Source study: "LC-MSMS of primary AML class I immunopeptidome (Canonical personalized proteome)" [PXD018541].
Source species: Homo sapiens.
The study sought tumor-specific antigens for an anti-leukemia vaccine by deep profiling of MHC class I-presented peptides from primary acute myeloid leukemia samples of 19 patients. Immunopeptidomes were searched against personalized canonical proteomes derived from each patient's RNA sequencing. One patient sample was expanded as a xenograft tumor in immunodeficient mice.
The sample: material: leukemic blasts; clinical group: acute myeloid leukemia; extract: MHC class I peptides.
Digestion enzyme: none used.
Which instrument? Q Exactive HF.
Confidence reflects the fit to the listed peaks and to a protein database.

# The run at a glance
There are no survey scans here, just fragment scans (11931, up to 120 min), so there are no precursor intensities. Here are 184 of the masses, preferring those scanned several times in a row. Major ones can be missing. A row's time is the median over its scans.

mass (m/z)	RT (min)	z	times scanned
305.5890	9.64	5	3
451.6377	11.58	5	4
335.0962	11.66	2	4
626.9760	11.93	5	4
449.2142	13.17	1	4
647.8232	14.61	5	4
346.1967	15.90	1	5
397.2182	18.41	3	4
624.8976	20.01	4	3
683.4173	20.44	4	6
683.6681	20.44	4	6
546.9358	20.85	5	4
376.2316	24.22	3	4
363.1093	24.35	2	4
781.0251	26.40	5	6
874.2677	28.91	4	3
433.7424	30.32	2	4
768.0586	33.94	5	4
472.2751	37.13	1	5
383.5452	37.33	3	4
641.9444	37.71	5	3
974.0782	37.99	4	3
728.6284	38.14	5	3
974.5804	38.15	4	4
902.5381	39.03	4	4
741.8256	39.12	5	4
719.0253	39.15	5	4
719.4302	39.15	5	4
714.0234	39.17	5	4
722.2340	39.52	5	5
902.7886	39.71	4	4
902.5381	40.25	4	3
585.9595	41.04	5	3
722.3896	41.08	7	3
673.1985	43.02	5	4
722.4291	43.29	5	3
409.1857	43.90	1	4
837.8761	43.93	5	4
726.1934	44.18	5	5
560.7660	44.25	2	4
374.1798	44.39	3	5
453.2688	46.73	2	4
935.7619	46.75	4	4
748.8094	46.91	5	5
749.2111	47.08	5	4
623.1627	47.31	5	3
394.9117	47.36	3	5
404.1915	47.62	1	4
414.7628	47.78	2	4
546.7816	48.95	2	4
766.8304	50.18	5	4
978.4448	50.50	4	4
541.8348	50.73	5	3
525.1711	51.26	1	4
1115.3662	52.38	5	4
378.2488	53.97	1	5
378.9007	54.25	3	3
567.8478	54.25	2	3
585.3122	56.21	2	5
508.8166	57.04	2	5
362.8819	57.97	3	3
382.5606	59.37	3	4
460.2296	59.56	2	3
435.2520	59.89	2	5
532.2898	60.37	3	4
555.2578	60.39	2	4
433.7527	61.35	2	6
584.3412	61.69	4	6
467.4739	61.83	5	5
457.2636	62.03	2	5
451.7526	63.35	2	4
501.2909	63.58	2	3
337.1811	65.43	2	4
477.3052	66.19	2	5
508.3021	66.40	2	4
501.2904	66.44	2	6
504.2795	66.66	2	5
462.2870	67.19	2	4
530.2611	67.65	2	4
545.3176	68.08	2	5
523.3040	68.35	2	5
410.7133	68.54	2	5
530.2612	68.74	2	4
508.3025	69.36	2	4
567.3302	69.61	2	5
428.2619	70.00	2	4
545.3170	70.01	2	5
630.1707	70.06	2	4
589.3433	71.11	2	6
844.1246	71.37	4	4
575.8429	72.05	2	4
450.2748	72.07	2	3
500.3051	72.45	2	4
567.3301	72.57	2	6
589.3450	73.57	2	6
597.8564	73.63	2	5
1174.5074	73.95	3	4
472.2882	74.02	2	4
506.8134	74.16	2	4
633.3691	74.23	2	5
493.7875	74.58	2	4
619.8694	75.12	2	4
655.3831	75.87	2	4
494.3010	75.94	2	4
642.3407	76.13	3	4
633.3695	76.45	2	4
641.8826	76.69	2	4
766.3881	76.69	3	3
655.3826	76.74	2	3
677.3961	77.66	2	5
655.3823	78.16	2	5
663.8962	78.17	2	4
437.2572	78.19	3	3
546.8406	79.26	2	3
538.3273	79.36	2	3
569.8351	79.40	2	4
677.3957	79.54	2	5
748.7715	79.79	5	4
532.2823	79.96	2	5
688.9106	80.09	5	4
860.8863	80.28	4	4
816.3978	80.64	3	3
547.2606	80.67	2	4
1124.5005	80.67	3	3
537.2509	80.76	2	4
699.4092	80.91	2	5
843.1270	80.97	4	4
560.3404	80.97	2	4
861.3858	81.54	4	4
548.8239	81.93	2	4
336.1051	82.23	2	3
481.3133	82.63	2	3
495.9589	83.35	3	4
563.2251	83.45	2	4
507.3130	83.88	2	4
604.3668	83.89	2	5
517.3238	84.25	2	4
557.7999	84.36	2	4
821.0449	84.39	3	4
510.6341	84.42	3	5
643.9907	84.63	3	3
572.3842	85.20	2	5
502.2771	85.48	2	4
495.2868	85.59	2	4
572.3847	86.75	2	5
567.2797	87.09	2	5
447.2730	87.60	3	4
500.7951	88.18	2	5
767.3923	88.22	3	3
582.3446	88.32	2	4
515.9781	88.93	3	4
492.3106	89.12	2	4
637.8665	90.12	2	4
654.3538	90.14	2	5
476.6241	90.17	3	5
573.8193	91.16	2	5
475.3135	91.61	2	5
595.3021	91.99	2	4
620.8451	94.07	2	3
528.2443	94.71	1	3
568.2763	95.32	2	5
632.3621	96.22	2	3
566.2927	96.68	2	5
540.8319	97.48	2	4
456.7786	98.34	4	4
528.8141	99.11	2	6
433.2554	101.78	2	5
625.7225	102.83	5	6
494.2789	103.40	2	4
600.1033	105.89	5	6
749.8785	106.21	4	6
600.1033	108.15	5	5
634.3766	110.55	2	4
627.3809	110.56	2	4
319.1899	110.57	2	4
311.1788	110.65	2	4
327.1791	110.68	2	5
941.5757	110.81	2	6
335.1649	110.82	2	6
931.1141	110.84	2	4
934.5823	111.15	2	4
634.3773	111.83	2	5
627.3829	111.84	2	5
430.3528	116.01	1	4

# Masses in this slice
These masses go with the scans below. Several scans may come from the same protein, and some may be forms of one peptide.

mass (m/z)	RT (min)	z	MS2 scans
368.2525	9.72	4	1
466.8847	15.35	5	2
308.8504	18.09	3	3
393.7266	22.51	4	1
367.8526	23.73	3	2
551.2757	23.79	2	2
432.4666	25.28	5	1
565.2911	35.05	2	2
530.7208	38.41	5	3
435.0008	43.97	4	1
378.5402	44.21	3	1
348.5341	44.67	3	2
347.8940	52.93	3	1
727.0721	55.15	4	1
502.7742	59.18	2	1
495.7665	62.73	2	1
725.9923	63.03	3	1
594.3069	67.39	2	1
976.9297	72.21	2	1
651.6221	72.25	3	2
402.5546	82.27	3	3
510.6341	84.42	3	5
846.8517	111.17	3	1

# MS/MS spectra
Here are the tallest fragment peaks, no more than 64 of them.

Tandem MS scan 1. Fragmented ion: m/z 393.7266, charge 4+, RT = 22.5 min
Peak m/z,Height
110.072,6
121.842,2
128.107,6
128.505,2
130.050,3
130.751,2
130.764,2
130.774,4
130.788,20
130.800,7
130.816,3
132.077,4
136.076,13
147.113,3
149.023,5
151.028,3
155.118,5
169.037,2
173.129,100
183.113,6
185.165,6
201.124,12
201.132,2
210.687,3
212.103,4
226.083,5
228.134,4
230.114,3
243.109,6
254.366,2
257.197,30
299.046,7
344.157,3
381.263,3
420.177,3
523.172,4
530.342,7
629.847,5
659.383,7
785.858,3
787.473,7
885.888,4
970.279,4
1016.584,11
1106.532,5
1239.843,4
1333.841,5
ID: TVINQTQKENLRK
ID confidence: very strong, 99%
From: Large ribosomal subunit protein uL29 (RPL35, P42766)
Peak labels: {"147.113": "y1", "173.129": "a2", "183.113": "b2-H2O", "201.124": "b2", "212.103": "int QT-H2O", "228.134": "int IN", "230.114": "int QT", "243.109": "int NQ", "344.157": "int NQT", "530.342": "y4", "629.847": "y10^2", "659.383": "y5", "787.473": "y6", "1016.584": "y8"}

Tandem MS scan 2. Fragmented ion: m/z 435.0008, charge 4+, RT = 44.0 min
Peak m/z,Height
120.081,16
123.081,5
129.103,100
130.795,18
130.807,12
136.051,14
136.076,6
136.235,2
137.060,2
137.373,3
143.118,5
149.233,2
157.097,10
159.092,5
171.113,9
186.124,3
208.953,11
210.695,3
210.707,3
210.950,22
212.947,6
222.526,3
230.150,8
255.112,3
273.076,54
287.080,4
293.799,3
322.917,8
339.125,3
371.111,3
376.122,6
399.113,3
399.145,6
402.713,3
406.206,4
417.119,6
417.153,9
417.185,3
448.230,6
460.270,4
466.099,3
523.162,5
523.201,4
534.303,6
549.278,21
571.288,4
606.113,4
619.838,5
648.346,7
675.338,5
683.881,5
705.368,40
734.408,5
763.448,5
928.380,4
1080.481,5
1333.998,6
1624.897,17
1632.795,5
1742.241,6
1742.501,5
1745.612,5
ID: IGVTKGKGYKGVTSRW
ID confidence: very strong, 99%
From: Large ribosomal subunit protein uL3 (RPL3, P39023)
Peak labels: {"136.076": "imm(Y)", "143.118": "a2", "159.092": "imm(W)", "171.113": "b2", "448.230": "y3", "549.278": "y4", "619.838": "y11^2", "648.346": "y5", "683.881": "y12^2", "705.368": "y6", "734.408": "y13^2"}

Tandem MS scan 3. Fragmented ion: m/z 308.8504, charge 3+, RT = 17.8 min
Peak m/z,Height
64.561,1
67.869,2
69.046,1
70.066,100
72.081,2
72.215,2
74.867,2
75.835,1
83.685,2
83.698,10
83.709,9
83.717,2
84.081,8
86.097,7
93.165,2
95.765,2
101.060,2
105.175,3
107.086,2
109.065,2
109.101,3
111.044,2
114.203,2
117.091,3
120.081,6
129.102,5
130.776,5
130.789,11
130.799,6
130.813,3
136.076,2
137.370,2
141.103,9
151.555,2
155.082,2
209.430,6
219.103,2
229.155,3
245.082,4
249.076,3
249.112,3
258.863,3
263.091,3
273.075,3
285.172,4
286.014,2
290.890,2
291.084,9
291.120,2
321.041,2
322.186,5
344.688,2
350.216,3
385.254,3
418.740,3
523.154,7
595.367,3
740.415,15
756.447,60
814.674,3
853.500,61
ID: APGSARRPL
ID confidence: very strong, 98%
From: Lysosome-associated membrane glycoprotein 1 (LAMP1, P11279)
Peak labels: {"70.066": "imm(P)", "86.097": "imm(L/I)", "141.103": "a2", "155.082": "int PG", "229.155": "y2", "285.172": "y8^3", "350.216": "y6^2", "385.254": "y3", "418.740": "y8-NH3^2", "595.367": "y5-NH3", "756.447": "y7", "853.500": "y8"}

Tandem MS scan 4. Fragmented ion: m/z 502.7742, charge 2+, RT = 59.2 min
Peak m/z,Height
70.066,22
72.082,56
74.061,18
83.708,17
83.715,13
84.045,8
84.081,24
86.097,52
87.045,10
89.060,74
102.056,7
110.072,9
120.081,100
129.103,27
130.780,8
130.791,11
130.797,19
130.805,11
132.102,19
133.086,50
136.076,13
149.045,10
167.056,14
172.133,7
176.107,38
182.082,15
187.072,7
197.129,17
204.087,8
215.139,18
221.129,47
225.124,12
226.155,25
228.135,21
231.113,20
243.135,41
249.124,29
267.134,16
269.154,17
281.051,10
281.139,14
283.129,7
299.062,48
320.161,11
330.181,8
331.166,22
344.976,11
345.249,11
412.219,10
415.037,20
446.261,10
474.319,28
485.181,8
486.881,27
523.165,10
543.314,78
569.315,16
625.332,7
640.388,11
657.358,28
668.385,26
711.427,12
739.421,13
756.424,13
ID: FTVNPKGEL
ID confidence: very strong, 99%
From: Phosphatidate phosphatase LPIN2 (LPIN2, Q92539) (or a close relative)
Peak labels: {"70.066": "imm(P)", "72.082": "imm(V)", "74.061": "imm(T)", "84.045": "imm(E-H2O)", "84.081": "imm(K-NH3)", "86.097": "imm(L/I)", "102.056": "imm(E)", "120.081": "imm(F)", "132.102": "y1", "221.129": "a2", "231.113": "b2-H2O", "243.135": "y2-H2O", "249.124": "b2", "330.181": "b3-H2O", "412.219": "int TVNP", "446.261": "y4", "543.314": "y5", "657.358": "y6", "756.424": "y7"}

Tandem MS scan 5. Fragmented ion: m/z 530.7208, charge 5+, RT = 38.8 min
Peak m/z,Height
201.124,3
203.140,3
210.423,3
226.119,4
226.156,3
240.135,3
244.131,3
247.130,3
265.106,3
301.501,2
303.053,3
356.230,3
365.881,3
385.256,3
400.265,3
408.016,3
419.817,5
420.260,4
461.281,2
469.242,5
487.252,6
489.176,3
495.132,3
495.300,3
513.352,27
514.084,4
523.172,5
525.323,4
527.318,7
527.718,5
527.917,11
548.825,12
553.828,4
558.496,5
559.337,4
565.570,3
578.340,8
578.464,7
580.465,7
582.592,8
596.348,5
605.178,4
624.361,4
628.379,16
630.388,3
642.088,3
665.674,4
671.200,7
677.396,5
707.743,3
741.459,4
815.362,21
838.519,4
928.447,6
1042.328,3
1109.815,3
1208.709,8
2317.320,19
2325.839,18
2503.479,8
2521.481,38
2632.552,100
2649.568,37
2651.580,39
ID: KENLRKFYKGKKYKPLDLRPK
ID confidence: strong, 90%
From: Large ribosomal subunit protein uL29 (RPL35, P42766)
Peak labels: {"226.156": "y2-H2O", "240.135": "b2-H2O", "400.265": "y3", "513.352": "y4", "527.318": "p-NH3^5", "628.379": "y5", "741.459": "y6", "838.519": "y7", "2503.479": "b20", "2521.481": "y20", "2649.568": "p"}

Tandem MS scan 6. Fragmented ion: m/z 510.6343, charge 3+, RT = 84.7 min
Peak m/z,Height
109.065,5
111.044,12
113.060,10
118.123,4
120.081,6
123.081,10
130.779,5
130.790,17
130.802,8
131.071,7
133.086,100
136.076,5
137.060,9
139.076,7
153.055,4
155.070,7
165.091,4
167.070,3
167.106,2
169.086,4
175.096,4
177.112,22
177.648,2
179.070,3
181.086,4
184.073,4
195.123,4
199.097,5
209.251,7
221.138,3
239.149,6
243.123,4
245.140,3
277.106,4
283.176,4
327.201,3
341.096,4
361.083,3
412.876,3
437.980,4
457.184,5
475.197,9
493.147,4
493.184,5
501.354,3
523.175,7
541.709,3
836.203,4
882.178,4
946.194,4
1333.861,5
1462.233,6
ID: unidentified

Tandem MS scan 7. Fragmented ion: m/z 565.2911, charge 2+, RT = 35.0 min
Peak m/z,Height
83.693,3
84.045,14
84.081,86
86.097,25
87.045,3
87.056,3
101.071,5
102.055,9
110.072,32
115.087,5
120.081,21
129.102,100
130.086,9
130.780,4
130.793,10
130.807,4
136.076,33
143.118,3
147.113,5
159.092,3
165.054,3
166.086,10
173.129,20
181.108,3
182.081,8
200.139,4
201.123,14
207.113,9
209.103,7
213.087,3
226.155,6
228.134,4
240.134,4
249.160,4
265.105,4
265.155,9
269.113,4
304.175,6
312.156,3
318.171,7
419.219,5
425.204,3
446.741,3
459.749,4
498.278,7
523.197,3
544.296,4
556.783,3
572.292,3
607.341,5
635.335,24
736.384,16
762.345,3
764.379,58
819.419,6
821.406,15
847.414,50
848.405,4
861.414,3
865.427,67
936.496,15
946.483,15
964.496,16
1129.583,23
ID: KTLYETEVF
ID confidence: very strong, 99%
From: Thyroxine-binding globulin (SERPINA7, P05543)
Peak labels: {"84.045": "imm(E-H2O)", "84.081": "imm(K-NH3)", "86.097": "imm(L/I)", "102.055": "imm(E)", "120.081": "imm(F)", "136.076": "imm(Y)", "166.086": "y1", "265.155": "y2", "318.171": "b5^2", "556.783": "p-NH3^2", "607.341": "a5", "635.335": "b5", "736.384": "b6", "847.414": "b7-H2O", "848.405": "b7-NH3", "865.427": "b7", "936.496": "a8", "946.483": "b8-H2O", "964.496": "b8"}

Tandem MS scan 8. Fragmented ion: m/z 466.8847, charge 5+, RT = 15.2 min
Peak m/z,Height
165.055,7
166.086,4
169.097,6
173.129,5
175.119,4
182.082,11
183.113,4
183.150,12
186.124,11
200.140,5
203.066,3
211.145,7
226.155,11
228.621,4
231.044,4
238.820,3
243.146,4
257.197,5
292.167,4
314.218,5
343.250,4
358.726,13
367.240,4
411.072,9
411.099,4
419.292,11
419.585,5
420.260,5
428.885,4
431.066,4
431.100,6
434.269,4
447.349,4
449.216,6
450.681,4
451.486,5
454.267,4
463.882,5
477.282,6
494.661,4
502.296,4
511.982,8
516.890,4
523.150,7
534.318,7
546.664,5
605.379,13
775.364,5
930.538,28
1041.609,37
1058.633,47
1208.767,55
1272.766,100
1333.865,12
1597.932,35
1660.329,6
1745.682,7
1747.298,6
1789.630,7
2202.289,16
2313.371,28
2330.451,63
ID: KGKKYKPLDLRPKKTRAM(+15.99)R
ID confidence: strong, 90%
From: Large ribosomal subunit protein uL29 (RPL35, P42766)
Peak labels: {"169.097": "b2-NH3", "175.119": "y1", "183.150": "int PL-CO", "186.124": "b2", "211.145": "int PL", "226.155": "int KP", "257.197": "int KK", "292.167": "int KY", "314.218": "b3", "358.726": "b6-NH3^2", "367.240": "b6^2", "420.260": "int KKY", "454.267": "int KPLD", "477.282": "int GKKY", "502.296": "y8^2", "605.379": "b5", "1041.609": "b9-NH3", "1058.633": "b9", "1208.767": "y10-CH4SO", "1272.766": "y10", "1597.932": "y13", "2202.289": "y18"}

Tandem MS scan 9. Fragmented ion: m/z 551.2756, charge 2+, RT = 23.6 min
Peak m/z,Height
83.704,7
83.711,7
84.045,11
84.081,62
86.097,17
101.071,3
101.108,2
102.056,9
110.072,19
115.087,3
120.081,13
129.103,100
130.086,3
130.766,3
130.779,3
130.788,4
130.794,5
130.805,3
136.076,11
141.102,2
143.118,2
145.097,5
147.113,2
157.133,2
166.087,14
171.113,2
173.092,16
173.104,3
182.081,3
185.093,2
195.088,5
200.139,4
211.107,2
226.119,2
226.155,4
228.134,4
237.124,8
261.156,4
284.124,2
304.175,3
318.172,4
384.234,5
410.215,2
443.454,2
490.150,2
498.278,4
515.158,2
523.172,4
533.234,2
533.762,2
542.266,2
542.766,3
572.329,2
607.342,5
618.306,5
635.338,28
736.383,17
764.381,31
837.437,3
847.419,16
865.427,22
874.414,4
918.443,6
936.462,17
ID: VQRNHETAF
ID confidence: very strong, 99%
From: Induced myeloid leukemia cell differentiation protein Mcl-1 (MCL1, Q07820)
Peak labels: {"84.045": "imm(E-H2O)", "101.071": "imm(Q)", "102.056": "imm(E)", "110.072": "imm(H)", "120.081": "imm(F)", "166.087": "y1", "200.139": "a2", "211.107": "b2-NH3", "228.134": "b2", "237.124": "y2", "318.172": "b5^2", "384.234": "b3", "498.278": "b4", "542.266": "p-H2O^2", "542.766": "p-NH3^2", "607.342": "a5", "618.306": "b5-NH3", "635.338": "b5", "736.383": "a6", "764.381": "b6", "837.437": "a7", "847.419": "b7-H2O", "865.427": "b7", "874.414": "y7", "936.462": "b8"}

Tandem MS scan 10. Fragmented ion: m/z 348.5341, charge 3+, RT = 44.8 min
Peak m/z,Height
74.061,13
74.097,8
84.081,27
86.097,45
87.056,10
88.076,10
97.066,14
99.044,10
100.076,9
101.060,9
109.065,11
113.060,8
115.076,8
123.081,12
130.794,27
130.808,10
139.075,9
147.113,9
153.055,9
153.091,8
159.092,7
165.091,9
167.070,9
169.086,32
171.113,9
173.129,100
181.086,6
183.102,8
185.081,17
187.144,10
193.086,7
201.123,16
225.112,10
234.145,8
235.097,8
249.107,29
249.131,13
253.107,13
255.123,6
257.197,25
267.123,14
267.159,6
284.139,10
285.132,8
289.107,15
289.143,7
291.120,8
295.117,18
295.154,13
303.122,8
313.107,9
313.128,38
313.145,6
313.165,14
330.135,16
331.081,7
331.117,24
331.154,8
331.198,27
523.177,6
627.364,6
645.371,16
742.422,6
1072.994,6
ID: SLTPWKPSK
ID confidence: very strong, 99%
From: Protein EVI2B (EVI2B, P34910)
Peak labels: {"74.061": "y1^2", "84.081": "imm(K-NH3)", "86.097": "imm(L/I)", "147.113": "y1", "159.092": "imm(W)", "173.129": "a2", "201.123": "b2", "234.145": "y2", "331.198": "y3", "627.364": "y5-H2O", "645.371": "y5", "742.422": "y6"}

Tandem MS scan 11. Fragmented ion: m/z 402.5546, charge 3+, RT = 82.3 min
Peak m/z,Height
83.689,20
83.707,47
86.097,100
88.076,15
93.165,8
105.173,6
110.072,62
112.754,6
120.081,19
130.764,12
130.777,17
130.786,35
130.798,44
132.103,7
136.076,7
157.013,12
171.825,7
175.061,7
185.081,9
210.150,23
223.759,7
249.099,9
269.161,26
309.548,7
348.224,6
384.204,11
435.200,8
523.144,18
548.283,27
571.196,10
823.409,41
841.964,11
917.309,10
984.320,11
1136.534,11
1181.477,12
ID: unidentified

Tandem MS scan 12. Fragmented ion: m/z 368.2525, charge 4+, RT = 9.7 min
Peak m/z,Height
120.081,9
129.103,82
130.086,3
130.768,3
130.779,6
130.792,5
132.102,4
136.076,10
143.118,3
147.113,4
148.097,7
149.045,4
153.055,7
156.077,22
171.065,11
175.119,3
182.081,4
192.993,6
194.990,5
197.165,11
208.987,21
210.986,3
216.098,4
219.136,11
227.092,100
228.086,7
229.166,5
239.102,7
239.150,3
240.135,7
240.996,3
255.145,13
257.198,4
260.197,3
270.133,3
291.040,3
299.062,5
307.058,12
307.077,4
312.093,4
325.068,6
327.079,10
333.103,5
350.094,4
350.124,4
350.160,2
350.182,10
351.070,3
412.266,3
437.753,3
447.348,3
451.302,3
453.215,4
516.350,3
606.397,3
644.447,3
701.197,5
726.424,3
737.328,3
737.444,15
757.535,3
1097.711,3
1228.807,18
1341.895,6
ID: KISQKKLKKQKL
ID confidence: strong, 90%
From: Large ribosomal subunit protein uL22 (RPL17, P18621)
Peak labels: {"132.102": "y1", "260.197": "y2", "516.350": "y4", "606.397": "y10-NH3^2", "644.447": "y5", "757.535": "y6", "1228.807": "y10", "1341.895": "y11"}

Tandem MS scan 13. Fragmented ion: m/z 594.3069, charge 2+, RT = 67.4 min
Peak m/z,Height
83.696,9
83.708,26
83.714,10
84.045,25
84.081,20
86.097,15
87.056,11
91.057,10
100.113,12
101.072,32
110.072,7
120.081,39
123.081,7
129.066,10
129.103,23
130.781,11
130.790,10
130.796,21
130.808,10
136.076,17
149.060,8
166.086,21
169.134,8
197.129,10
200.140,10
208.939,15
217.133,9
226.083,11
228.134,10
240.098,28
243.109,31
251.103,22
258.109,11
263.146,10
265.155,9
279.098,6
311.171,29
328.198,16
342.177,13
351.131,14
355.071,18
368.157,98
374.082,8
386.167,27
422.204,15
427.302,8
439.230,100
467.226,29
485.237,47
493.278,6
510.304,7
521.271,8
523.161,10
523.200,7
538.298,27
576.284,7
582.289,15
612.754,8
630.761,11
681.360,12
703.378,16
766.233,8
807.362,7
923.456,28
ID: EQQVPVNQVF
ID confidence: very strong, 99%
From: Large ribosomal subunit protein uL3 (RPL3, P39023)
Peak labels: {"84.045": "imm(E-H2O)", "87.056": "imm(N)", "101.072": "imm(Q)", "120.081": "imm(F)", "166.086": "y1", "240.098": "b2-H2O", "258.109": "b2", "265.155": "y2", "311.171": "int PVN", "342.177": "int VNQ", "368.157": "b3-H2O", "386.167": "b3", "439.230": "int PVNQ", "467.226": "b4-H2O", "485.237": "b4", "538.298": "int PVNQV", "582.289": "b5", "681.360": "b6", "703.378": "y6", "923.456": "b8"}

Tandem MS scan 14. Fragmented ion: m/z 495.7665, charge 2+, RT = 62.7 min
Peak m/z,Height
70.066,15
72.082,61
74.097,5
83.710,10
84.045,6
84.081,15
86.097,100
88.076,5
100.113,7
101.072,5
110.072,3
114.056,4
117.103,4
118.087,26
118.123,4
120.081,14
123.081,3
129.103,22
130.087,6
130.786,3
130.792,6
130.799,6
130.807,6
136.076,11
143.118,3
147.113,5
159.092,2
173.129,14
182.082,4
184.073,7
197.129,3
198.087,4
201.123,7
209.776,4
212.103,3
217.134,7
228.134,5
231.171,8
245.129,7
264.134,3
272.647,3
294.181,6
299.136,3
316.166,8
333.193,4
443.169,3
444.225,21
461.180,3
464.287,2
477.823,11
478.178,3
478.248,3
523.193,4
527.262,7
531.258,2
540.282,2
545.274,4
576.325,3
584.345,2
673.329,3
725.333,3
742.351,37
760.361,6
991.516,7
ID: PFAQTQSLV
ID confidence: very strong, 99%
From: Beta-casein (CSN2, P02666, Bos taurus), a common contaminant
Peak labels: {"70.066": "imm(P)", "72.082": "imm(V)", "84.045": "imm(Q-NH3)", "86.097": "imm(L/I)", "101.072": "imm(Q)", "118.087": "y1", "120.081": "imm(F)", "173.129": "int SL-CO", "201.123": "int SL", "217.134": "a2", "231.171": "y2", "245.129": "b2", "316.166": "b3", "444.225": "b4", "527.262": "b5-H2O", "545.274": "b5", "673.329": "b6", "742.351": "b7-H2O", "760.361": "b7"}

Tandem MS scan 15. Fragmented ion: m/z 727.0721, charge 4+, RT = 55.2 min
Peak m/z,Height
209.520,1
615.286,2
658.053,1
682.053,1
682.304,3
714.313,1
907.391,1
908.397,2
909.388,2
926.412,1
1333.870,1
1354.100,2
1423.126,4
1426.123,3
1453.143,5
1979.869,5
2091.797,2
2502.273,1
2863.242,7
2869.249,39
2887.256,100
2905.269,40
ID: YDRYRGDYDRFYGRDYEYNRY
ID confidence: weak, 60%
From: Heterogeneous nuclear ribonucleoprotein U-like protein 2 (HNRNPUL2, Q1KMD3), if the peptide is right
Peak labels: {"615.286": "y4", "907.391": "y6", "908.397": "b7-H2O", "909.388": "b7-NH3", "926.412": "b7", "1354.100": "b20-NH3^2", "1453.143": "p^2", "1979.869": "y14", "2905.269": "p"}

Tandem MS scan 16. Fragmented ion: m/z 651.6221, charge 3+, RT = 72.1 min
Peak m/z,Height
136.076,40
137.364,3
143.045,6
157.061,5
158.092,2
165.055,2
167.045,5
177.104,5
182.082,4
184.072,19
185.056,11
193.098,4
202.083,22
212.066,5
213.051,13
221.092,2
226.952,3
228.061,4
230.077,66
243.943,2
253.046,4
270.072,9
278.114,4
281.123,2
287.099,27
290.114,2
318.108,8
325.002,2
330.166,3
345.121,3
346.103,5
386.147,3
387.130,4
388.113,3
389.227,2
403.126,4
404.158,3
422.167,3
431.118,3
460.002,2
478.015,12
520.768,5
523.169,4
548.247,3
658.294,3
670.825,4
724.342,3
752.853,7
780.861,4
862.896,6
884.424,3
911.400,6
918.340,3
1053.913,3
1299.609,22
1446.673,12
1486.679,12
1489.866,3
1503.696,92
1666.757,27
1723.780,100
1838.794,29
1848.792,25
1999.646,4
ID: NDGYGFGSDRFGRDLNY
ID confidence: very strong, 99%
From: Heterogeneous nuclear ribonucleoprotein H2 (HNRNPH2, P55795) (or a close relative)
Peak labels: {"136.076": "imm(Y)", "182.082": "y1", "193.098": "int GY-CO", "202.083": "a2", "212.066": "b2-H2O", "213.051": "b2-NH3", "221.092": "int GY", "230.077": "b2", "270.072": "b3-NH3", "278.114": "y2-H2O", "287.099": "b3", "520.768": "y8^2", "884.424": "y7", "911.400": "y16-NH3^2", "1299.609": "y11", "1446.673": "y12", "1486.679": "y13-NH3", "1503.696": "y13", "1666.757": "y14", "1723.780": "y15", "1838.794": "y16"}

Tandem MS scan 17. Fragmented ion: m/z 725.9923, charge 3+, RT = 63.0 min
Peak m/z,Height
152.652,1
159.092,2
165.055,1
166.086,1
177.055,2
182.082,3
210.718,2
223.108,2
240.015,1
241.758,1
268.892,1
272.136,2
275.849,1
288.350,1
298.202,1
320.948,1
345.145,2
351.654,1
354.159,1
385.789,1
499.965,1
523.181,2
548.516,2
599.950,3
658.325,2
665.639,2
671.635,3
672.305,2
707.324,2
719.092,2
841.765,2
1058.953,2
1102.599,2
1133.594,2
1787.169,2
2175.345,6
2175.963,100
ID: RDYYRQYNRDWQSYY
ID confidence: strong, 90%
From: Heterogeneous nuclear ribonucleoprotein U-like protein 2 (HNRNPUL2, Q1KMD3)
Peak labels: {"159.092": "imm(W)", "182.082": "y1", "272.136": "b2", "345.145": "y2", "658.325": "b9^2", "707.324": "b10-NH3^2", "2175.963": "p"}

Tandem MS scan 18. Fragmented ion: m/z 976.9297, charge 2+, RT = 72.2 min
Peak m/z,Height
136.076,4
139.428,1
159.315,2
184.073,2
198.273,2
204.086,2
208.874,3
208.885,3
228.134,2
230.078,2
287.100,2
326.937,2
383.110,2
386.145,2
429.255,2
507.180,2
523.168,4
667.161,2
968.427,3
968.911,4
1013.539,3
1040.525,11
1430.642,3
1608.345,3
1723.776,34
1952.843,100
Same neutral mass as scan 16, at another charge and at about the same time. The peaks in common include scan 16's b2, b3 and y15.
ID: NDGYGFGSDRFGRDLNY
ID confidence: strong, 90%
From: Heterogeneous nuclear ribonucleoprotein H2 (HNRNPH2, P55795) (or a close relative)
Peak labels: {"136.076": "imm(Y)", "230.078": "b2", "287.100": "b3", "507.180": "b5", "968.427": "p-NH3^2", "1040.525": "y8", "1723.776": "y15", "1952.843": "p"}

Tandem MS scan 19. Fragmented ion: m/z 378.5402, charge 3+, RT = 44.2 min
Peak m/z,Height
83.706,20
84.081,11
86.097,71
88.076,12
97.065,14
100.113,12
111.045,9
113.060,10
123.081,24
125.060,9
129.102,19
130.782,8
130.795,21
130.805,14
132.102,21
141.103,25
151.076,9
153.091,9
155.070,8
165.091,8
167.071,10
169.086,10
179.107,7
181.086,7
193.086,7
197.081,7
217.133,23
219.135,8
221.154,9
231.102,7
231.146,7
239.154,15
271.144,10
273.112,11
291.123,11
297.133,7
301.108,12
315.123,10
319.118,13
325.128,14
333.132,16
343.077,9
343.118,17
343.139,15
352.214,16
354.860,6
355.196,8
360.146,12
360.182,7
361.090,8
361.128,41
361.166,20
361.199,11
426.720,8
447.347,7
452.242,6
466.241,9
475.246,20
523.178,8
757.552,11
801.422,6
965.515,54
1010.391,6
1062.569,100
ID: unidentified

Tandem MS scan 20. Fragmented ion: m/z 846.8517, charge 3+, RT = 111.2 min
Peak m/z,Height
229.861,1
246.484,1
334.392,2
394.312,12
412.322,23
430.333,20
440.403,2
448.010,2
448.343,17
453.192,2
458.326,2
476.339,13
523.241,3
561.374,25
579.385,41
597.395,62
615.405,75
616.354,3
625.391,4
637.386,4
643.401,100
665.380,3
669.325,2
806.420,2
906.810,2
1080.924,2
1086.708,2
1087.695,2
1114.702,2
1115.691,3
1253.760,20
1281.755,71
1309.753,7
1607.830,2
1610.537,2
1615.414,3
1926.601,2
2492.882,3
ID: no confident match

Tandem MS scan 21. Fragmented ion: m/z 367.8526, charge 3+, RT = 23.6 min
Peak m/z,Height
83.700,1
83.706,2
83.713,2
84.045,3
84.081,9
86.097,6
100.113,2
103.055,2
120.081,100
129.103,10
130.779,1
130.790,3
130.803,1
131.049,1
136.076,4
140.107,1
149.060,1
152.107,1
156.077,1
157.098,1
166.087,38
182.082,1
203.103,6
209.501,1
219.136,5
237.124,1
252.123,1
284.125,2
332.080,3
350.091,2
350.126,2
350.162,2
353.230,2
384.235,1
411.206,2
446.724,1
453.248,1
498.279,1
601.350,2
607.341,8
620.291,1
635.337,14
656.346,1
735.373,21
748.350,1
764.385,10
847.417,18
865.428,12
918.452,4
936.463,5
The same neutral mass as scan 9, at another charge and at about the same time. Recurring here: that scan's b3, b4, b5, b6, b7, b8, y1 and y2.
ID: VQRNHETAF
ID confidence: very strong, 99%
From: Induced myeloid leukemia cell differentiation protein Mcl-1 (MCL1, Q07820)
Peak labels: {"84.045": "imm(E-H2O)", "120.081": "imm(F)", "166.087": "y1", "237.124": "y2", "384.235": "b3", "498.279": "b4", "607.341": "a5", "635.337": "b5", "764.385": "b6", "847.417": "b7-H2O", "865.428": "b7", "918.452": "b8-H2O", "936.463": "b8"}

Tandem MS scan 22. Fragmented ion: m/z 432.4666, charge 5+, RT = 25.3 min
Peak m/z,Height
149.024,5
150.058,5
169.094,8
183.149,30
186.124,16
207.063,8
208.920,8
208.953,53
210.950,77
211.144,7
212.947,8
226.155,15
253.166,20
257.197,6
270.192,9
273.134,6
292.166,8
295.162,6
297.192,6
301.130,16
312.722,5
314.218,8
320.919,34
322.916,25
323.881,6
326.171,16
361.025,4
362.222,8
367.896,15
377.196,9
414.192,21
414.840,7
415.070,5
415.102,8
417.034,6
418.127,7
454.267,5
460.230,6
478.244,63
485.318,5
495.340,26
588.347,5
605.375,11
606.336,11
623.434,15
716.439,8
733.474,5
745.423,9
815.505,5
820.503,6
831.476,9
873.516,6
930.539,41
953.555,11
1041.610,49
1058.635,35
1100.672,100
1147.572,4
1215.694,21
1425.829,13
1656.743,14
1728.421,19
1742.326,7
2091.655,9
Compared with scan 8, the neutral mass is about 172.09 Da lighter. Recurring here: that scan's b2, b3, b5 and b9. Shifted by that mass: scan 8's y10 to 1100.672 (y9 here), y13 to 1425.829 (y12 here).
ID: KGKKYKPLDLRPKKTRAM
ID confidence: very strong, 99%
From: Large ribosomal subunit protein uL29 (RPL35, P42766)
Peak labels: {"150.058": "y1", "169.094": "b2-NH3", "186.124": "b2", "295.162": "y5-NH3^2", "297.192": "b3-NH3", "314.218": "b3", "326.171": "int PLD", "377.196": "y3", "454.267": "int KPLD", "460.230": "y4-H2O", "478.244": "y4", "495.340": "int LRPK", "588.347": "b5-NH3", "605.375": "b5", "606.336": "y5", "716.439": "b6-NH3", "733.474": "b6", "831.476": "y7", "1041.610": "b9-NH3", "1058.635": "b9", "1100.672": "y9", "1215.694": "y10", "1425.829": "y12"}

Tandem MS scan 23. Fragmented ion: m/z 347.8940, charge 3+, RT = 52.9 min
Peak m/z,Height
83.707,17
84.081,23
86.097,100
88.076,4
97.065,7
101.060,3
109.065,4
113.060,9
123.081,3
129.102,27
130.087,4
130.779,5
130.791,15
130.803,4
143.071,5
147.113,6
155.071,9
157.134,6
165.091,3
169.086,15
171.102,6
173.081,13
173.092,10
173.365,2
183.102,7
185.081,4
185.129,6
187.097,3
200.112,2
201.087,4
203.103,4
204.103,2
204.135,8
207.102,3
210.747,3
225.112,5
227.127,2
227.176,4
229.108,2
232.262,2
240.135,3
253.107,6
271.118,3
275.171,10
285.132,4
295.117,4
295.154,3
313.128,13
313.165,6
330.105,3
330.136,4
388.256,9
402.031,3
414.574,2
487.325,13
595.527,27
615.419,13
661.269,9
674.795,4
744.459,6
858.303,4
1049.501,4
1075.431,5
ID: LLAEKVLAGK
ID confidence: very strong, 99%
From: Guanine nucleotide-binding protein G(s) subunit alpha isoforms short (GNAS, P63092)
Peak labels: {"84.081": "imm(K-NH3)", "86.097": "imm(L/I)", "129.102": "y1-H2O", "130.087": "y1-NH3", "147.113": "y1", "204.135": "y2", "227.176": "b2", "275.171": "y3", "388.256": "y4", "487.325": "y5", "615.419": "y6", "744.459": "y7"}

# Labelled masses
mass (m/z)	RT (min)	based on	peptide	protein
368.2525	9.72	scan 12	KISQKKLKKQKL	RPL17
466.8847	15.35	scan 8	KGKKYKPLDLRPKKTRAM(+15.99)R	RPL35
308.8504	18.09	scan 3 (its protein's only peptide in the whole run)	APGSARRPL	LAMP1 (rests on one peptide)
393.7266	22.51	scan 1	TVINQTQKENLRK	RPL35
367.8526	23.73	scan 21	VQRNHETAF	MCL1
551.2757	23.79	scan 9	VQRNHETAF	MCL1
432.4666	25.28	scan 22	KGKKYKPLDLRPKKTRAM	RPL35
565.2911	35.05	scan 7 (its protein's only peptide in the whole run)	KTLYETEVF	SERPINA7 (rests on one peptide)
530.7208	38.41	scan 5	KENLRKFYKGKKYKPLDLRPK	RPL35
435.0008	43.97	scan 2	IGVTKGKGYKGVTSRW	RPL3
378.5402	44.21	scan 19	unassigned	-
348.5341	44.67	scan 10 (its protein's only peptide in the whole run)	SLTPWKPSK	EVI2B (rests on one peptide)
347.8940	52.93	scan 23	LLAEKVLAGK	GNAS
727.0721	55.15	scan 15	YDRYRGDYDRFYGRDYEYNRY (uncertain)	HNRNPUL2, if the peptide is right
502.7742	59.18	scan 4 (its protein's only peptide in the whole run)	FTVNPKGEL	LPIN2 (or a close relative) (rests on one peptide)
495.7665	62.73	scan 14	PFAQTQSLV	CSN2 of Bos taurus, a contaminant
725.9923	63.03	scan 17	RDYYRQYNRDWQSYY	HNRNPUL2
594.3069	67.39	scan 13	EQQVPVNQVF	RPL3
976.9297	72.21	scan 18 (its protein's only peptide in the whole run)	NDGYGFGSDRFGRDLNY	HNRNPH2 (or a close relative) (rests on one peptide)
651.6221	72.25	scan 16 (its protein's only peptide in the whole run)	NDGYGFGSDRFGRDLNY	HNRNPH2 (or a close relative) (rests on one peptide)
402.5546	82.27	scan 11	unassigned	-
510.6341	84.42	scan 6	unassigned	-
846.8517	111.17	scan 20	unassigned	-

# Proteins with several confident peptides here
- Scans 1, 5, 8 and 22: 4 peptides of Large ribosomal subunit protein uL29 (RPL35, P42766). These scans cover residues 59-92 of its 123 residues.
- Scans 2 and 13: 2 peptides of Large ribosomal subunit protein uL3 (RPL3, P39023). These scans cover residues 202-211 and 220-235 of its 403 residues.